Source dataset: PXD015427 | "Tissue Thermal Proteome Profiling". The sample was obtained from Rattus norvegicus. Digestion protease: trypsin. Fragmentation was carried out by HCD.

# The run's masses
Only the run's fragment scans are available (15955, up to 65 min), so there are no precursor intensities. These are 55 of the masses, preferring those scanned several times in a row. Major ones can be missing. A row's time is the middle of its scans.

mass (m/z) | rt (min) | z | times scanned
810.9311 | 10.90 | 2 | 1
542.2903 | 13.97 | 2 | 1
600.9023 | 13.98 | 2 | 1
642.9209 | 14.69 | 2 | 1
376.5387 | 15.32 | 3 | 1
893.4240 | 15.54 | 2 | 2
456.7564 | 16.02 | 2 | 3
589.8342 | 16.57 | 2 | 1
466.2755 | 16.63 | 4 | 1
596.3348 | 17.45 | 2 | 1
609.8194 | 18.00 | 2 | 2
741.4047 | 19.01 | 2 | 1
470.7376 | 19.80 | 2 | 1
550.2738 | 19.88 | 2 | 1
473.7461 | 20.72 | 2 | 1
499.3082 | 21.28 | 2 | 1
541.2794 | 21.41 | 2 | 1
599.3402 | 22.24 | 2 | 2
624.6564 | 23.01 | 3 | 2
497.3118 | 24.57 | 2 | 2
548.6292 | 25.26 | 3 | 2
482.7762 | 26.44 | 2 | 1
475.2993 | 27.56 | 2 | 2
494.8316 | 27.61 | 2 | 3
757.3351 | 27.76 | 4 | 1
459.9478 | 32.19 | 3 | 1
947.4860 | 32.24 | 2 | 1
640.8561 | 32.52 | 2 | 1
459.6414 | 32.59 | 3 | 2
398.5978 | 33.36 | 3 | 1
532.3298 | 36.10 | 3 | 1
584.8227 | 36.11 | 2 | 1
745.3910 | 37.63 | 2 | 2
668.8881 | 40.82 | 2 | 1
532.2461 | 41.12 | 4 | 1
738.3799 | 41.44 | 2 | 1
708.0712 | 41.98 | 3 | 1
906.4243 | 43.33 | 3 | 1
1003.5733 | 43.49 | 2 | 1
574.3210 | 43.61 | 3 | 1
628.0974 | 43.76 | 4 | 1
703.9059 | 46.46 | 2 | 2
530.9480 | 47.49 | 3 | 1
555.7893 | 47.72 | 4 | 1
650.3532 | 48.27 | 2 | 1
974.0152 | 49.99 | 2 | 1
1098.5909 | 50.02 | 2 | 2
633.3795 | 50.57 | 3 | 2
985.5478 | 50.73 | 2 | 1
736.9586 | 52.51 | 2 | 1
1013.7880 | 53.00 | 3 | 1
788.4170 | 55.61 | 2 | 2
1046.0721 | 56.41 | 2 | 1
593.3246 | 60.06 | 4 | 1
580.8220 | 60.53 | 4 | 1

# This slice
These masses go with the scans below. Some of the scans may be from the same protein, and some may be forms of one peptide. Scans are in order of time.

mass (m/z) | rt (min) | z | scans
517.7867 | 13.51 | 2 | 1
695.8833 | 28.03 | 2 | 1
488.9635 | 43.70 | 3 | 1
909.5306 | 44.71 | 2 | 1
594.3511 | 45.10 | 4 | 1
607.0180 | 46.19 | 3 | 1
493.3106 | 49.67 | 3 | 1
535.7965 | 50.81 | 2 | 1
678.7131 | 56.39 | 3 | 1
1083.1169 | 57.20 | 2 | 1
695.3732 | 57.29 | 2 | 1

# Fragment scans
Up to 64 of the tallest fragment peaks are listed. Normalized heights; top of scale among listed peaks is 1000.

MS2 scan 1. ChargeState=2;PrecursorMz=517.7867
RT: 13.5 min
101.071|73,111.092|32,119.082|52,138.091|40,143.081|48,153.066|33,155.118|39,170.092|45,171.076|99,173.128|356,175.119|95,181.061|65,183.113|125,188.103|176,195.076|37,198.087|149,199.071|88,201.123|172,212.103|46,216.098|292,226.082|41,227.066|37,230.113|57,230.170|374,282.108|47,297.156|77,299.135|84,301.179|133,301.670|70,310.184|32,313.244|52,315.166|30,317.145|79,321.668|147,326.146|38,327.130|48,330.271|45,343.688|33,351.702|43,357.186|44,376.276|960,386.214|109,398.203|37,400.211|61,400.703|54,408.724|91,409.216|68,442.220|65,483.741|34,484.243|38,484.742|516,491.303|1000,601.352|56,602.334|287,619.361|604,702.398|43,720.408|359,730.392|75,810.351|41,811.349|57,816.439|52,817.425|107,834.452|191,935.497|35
Candidates, best first:
  VTNTQDK[+229.1629]: high, 99%
Fragment annotation: y1 376.276; y2 491.303; y3 619.361; y4 720.408; y5 834.452; y6 935.497; b2 201.123; b3 315.166; y3-H2O 601.352; y3-NH3 602.334; y4-H2O 702.398; y4-H2O^2 351.702; y5-H2O 816.439; y5-NH3 817.425; y5-H2O^2 408.724; y5-NH3^2 409.216; b2-H2O 183.113; b3-H2O 297.156; b4-H2O 398.203; a2 173.128; int. TN-CO 188.103; int. TN-H2O 198.087; int. TQ-H2O 212.103; int. TN 216.098; int. TQ 230.113; int. TNT-H2O 299.135; int. TNT 317.145; Imm-Q 101.071; whole tag 230.170

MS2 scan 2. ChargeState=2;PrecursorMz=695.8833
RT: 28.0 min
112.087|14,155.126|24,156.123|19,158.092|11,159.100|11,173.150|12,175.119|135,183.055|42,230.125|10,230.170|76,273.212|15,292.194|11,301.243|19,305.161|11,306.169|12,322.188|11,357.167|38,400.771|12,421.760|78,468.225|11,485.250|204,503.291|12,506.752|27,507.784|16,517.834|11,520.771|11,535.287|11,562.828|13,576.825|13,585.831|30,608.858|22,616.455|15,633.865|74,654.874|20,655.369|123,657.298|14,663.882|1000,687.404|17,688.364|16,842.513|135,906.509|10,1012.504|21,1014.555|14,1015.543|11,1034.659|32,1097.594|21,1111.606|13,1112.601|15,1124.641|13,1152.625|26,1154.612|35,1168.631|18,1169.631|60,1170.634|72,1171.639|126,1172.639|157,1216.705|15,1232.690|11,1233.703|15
Candidates, best first:
  [+229.1629]-M[+15.9949]K[+229.1629]GDYFR: fairly high, 90%
Fragment annotation: y1 175.119; y2 322.188; y3 485.250; y5 657.298; y6 1014.555; y6^2 507.784; b4 906.509; b5^2 535.287; y1-NH3 158.092; y2-NH3 305.161; y3-NH3 468.225; b4-CH4SO 842.513; precursor-CH4SO^2 663.882; Imm-R-NH3 112.087; whole tag 230.170

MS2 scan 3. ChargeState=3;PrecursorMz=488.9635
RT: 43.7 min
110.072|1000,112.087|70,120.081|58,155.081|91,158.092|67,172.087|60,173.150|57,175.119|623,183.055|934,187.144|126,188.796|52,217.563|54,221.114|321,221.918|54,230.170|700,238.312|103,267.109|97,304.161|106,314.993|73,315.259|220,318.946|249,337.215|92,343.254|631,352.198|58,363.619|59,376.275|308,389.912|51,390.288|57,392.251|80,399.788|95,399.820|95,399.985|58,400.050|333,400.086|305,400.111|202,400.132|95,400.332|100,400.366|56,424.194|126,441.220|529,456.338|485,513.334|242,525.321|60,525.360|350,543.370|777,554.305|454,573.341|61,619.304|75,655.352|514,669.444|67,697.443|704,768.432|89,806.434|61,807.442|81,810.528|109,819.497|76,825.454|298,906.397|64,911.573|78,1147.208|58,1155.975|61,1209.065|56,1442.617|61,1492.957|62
Candidates, best first:
  [+229.1629]-ILSPGLTIHER: high, 99%
Fragment annotation: y1 175.119; y2 304.161; y3 441.220; y3^2 221.114; y4 554.305; y5 655.352; y6 768.432; y7 825.454; b1 343.254; b2 456.338; b3 543.370; b5 697.443; b6 810.528; b7 911.573; y1-NH3 158.092; y3-NH3 424.194; y7-H2O 807.442; b3-H2O 525.360; a1 315.259; a5 669.444; int. PG 155.081; int. HE 267.109; int. TIH 352.198; Imm-H 110.072; Imm-R-NH3 112.087; whole tag 230.170

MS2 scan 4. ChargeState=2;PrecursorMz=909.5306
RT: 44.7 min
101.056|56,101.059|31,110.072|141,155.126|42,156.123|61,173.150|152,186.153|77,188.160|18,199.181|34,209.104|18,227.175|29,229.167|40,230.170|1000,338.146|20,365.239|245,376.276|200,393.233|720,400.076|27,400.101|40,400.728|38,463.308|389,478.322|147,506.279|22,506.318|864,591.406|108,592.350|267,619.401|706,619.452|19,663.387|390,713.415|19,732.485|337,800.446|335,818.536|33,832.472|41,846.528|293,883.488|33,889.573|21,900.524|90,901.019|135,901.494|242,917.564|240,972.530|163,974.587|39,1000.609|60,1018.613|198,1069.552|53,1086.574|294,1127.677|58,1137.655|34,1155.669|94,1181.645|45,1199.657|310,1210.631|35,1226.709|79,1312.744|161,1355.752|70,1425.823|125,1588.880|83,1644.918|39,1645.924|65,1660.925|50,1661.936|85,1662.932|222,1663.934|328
Candidates, best first:
  [+229.1629]-YLILNATHAESK[+229.1629]: high, 99%
Fragment annotation: y1 376.276; y2 463.308; y3 592.350; y4 663.387; y5 800.446; y6 901.494; y7 972.530; y8 1086.574; y9 1199.657; y10 1312.744; y11 1425.823; y11^2 713.415; b1 393.233; b2 506.318; b3 619.401; b4 732.485; b5 846.528; b6 917.564; b7 1018.613; b8 1155.669; b9 1226.709; b10 1355.752; y6-H2O 883.488; y8-NH3 1069.552; y9-H2O 1181.645; b7-H2O 1000.609; b8-H2O 1137.655; a1 365.239; a2 478.322; a3 591.406; a5 818.536; a6 889.573; a8 1127.677; precursor-H2O^2 900.524; precursor-NH3^2 901.019; int. LI-CO 199.181; int. HA 209.104; int. LI 227.175; int. HAE 338.146; Imm-H 110.072; whole tag 230.170

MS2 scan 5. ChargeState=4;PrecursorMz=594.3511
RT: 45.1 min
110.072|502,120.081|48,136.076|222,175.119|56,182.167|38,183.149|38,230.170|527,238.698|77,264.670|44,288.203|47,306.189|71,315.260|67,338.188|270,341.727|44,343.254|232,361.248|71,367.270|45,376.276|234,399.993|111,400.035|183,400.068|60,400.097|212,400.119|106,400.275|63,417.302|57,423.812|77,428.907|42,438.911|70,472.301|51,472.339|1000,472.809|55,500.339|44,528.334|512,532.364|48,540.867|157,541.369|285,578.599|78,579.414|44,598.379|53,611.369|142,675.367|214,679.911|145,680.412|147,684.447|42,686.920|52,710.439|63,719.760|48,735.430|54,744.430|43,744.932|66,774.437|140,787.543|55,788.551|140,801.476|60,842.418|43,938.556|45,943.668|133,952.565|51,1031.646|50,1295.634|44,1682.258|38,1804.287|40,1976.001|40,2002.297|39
Candidates, best first:
  [+229.1629]-LGQM[+15.9949]VLEYDHPLK[+229.1629]K[+229.1629]: high, 99%
Fragment annotation: y1 376.276; y2^2 367.270; y3^2 423.812; y4 943.668; y4^2 472.339; y5^2 540.867; y6^2 598.379; y7^2 679.911; y8^2 744.430; b1 343.254; b2 400.275; b3 528.334; b4 675.367; b5 774.437; y8-H2O^2 735.430; b4-CH4SO 611.369; b5-CH4SO 710.439; b7-CH4SO 952.565; a1 315.260; a3 500.339; Imm-H 110.072; Imm-Y 136.076; whole tag 230.170; y7^2 isotope 680.412; y8^2 isotope 744.932

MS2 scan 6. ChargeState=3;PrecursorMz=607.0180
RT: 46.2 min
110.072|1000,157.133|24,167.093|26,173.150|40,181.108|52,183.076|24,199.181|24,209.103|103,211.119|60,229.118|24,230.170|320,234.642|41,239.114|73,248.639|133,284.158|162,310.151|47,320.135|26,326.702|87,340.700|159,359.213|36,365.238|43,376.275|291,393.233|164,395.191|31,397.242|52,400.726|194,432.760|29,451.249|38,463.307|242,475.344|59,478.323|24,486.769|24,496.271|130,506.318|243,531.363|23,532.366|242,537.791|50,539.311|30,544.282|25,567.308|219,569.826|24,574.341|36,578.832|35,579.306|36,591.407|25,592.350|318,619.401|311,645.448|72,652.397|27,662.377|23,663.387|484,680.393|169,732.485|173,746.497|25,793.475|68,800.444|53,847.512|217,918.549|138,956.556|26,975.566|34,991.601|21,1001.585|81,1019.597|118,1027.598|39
Relative to scan 4, the neutral mass is about 0.99 Da heavier. The peaks in common include scan 4's b2, b3, b4, y1, y2, y3, y4 and y5. Shifted by that mass: scan 4's b5 to 847.512, b6 to 918.549, b7 to 1019.597.
Candidates, best first:
  [+229.1629]-YLILN[+0.9840]ATHAESK[+229.1629]: high, 99%
Fragment annotation: y1 376.275; y2 463.307; y3 592.350; y4 663.387; y5 800.444; y5^2 400.726; y6^2 451.249; y7^2 486.769; y8^2 544.282; b1 393.233; b2 506.318; b3 619.401; b4 732.485; b5 847.512; b6 918.549; b7 1019.597; b8^2 578.832; y3-H2O 574.341; b7-H2O 1001.585; b8-H2O^2 569.826; a1 365.238; a2 478.323; a3 591.407; a7 991.601; int. HA-CO 181.108; int. HA 209.103; int. TH-CO 211.119; int. LN[+0.9840] 229.118; int. TH 239.114; int. ATH 310.151; Imm-H 110.072; whole tag 230.170

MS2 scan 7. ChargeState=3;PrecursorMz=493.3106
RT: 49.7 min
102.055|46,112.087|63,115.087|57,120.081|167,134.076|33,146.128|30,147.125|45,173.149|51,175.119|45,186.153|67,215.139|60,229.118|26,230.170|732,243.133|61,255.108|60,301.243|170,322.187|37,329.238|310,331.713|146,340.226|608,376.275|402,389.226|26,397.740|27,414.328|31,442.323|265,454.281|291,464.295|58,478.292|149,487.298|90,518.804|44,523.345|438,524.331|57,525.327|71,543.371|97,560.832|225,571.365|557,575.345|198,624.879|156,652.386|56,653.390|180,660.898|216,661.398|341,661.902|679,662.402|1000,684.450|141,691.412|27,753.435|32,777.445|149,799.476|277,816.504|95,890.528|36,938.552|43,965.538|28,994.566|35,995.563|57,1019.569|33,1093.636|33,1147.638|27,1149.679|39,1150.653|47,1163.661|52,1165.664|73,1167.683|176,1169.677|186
Candidates, best first:
  [+229.1629]-VLELDRFK[+229.1629]: high, 99%
Fragment annotation: y1 376.275; y2 523.345; y3^2 340.226; y4^2 397.740; y5^2 454.281; y6^2 518.804; y7 1149.679; y7^2 575.345; b1 329.238; b2 442.323; b3 571.365; b4 684.450; b5 799.476; b6^2 478.292; y3-NH3^2 331.713; y4-NH3 777.445; y4-NH3^2 389.226; y5-NH3 890.528; y6-NH3 1019.569; b6-NH3 938.552; a1 301.243; a2 414.328; a3 543.371; int. LE-CO 215.139; int. LD 229.118; int. LE 243.133; Imm-E 102.055; Imm-R-NH3 112.087; Imm-F 120.081; whole tag 230.170

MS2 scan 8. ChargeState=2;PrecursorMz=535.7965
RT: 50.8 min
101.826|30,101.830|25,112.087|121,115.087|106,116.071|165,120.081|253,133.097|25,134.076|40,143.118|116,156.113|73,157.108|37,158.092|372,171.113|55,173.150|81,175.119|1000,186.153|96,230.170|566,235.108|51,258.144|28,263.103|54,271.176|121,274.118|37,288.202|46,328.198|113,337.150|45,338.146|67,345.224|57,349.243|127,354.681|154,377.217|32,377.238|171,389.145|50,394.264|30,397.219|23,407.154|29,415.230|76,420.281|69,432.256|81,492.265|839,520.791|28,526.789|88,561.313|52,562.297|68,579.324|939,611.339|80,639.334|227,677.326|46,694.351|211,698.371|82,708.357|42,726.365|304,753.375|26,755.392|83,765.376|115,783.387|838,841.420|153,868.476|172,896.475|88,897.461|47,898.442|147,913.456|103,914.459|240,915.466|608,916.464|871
Candidates, best first:
  [+229.1629]-FDFSGLR: high, 99%
Fragment annotation: y1 175.119; y2 288.202; y3 345.224; y4 432.256; y5 579.324; y6 694.351; b1 377.238; b2 492.265; b3 639.334; b4 726.365; b5 783.387; b6 896.475; y1-H2O 157.108; y1-NH3 158.092; y2-NH3 271.176; y3-NH3 328.198; y4-NH3 415.230; y5-H2O 561.313; y5-NH3 562.297; y6-NH3 677.326; b4-H2O 708.357; b5-H2O 765.376; a1 349.243; a3 611.339; a4 698.371; a5 755.392; a6 868.476; precursor-H2O^2 526.789; int. GL-CO 143.118; int. GL 171.113; int. FS 235.108; int. SGL 258.144; int. DF 263.103; int. DFSG 407.154; Imm-R-NH3 112.087; Imm-F 120.081; whole tag 230.170

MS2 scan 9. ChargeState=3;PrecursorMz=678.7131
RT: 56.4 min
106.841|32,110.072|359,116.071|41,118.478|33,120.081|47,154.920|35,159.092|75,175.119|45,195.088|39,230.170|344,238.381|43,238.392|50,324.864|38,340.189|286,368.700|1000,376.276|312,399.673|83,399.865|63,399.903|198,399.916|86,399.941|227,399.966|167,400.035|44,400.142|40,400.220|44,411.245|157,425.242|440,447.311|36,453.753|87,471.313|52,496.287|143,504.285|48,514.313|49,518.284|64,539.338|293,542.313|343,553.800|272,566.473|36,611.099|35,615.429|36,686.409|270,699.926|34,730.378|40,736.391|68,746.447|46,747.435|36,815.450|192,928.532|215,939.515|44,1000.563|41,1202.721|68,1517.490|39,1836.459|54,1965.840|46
Candidates, best first:
  [+229.1629]-SPQHGLWALEFYK[+229.1629]: high, 99%
Fragment annotation: y1 376.276; y2 539.338; y3 686.409; y4 815.450; y5 928.532; b3 542.313; b4^2 340.189; b5 736.391; b5^2 368.700; b6^2 425.242; b7^2 518.284; b8^2 553.800; a3 514.313; int. HG 195.088; Imm-H 110.072; Imm-F 120.081; Imm-W 159.092; whole tag 230.170

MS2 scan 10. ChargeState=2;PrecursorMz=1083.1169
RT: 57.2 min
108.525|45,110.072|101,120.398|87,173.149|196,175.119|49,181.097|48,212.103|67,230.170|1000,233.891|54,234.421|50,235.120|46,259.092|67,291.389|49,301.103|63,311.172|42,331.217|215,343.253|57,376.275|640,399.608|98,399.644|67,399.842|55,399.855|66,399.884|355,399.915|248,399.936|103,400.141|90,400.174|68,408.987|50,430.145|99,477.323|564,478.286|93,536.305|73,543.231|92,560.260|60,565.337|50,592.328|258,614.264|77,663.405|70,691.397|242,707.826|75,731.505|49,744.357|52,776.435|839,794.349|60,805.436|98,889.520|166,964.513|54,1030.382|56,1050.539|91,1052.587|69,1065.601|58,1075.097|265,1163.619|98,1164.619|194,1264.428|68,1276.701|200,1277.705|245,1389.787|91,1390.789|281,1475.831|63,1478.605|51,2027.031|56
Candidates, best first:
  [+229.1629]-TFNVNTGSLLLPSDTK[+229.1629]: high, 99%
Fragment annotation: y1 376.275; y2 477.323; y5 776.435; y6 889.520; b1 331.217; b2 478.286; b3 592.328; b4 691.397; b5 805.436; b8 1050.539; b9 1163.619; b10 1276.701; b11 1389.787; a4 663.405; whole tag 230.170; b10 isotope 1277.705

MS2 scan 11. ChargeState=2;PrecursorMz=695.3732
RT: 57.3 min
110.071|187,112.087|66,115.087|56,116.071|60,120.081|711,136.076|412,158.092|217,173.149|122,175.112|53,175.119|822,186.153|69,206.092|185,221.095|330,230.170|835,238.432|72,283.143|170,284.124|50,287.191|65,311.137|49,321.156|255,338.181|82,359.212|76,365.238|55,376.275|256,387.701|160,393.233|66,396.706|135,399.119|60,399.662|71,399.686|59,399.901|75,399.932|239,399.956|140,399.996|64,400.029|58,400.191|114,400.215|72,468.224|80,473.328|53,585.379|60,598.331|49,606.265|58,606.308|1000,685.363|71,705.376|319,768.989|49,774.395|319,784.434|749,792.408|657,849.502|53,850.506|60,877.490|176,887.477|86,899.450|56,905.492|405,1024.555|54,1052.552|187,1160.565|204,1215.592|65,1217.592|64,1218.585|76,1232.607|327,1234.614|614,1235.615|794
Candidates, best first:
  [+229.1629]-GGFDVSLFYR: high, 99%
Fragment annotation: y1 175.119; y2 338.181; y4 598.331; y5 685.363; y6 784.434; b1 287.191; b4 606.308; b5 705.376; b6 792.408; b7 905.492; b8 1052.552; y1-NH3 158.092; y2-NH3 321.156; y3-NH3 468.224; b6-H2O 774.395; b7-H2O 887.477; a7 877.490; int. FY-CO 283.143; int. FY 311.137; Imm-R-NH3 112.087; Imm-F 120.081; Imm-Y 136.076; whole tag 230.170

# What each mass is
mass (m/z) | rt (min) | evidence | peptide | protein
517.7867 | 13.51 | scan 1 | VTNTQDK[+229.1629] | Btnl10
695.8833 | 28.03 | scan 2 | [+229.1629]-M[+15.9949]K[+229.1629]GDYFR | Ywhab (or a close relative)
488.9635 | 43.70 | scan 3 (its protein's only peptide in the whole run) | [+229.1629]-ILSPGLTIHER | Sytl2 (rests on one peptide)
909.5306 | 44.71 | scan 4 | [+229.1629]-YLILNATHAESK[+229.1629] | Ywhab
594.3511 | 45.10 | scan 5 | [+229.1629]-LGQM[+15.9949]VLEYDHPLK[+229.1629]K[+229.1629] | Nckap1l
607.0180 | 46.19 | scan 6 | [+229.1629]-YLILN[+0.9840]ATHAESK[+229.1629] | Ywhab
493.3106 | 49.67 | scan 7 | [+229.1629]-VLELDRFK[+229.1629] | G22p1
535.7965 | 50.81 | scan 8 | [+229.1629]-FDFSGLR | Nckap1l
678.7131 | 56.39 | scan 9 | [+229.1629]-SPQHGLWALEFYK[+229.1629] | Btnl10
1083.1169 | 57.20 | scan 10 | [+229.1629]-TFNVNTGSLLLPSDTK[+229.1629] | G22p1
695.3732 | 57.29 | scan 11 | [+229.1629]-GGFDVSLFYR | G22p1

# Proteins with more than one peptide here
- Scans 1 and 9: 2 peptides of Butyrophilin like 10 (Btnl10, D3Z841). These scans cover residues 156-162 and 391-403 of its 498 residues.
- Scans 2, 4 and 6: 2 peptides of 14-3-3 protein beta/alpha (Ywhab, P35213). These scans cover residues 106-117 and 123-129 of its 246 residues. 1 of the peptides could also come from a close relative.
- Scans 5 and 8: 2 peptides of NCK associated protein 1 like (Nckap1l, A0ABK0L3V1). These scans cover residues 176-189 and 480-486 of its 1172 residues.
- Scans 7, 10 and 11: 3 peptides of X-ray repair cross-complementing protein 6 (G22p1, Q8VIB1). These scans cover residues 114-121, 207-216 and 300-315 of its 609 residues.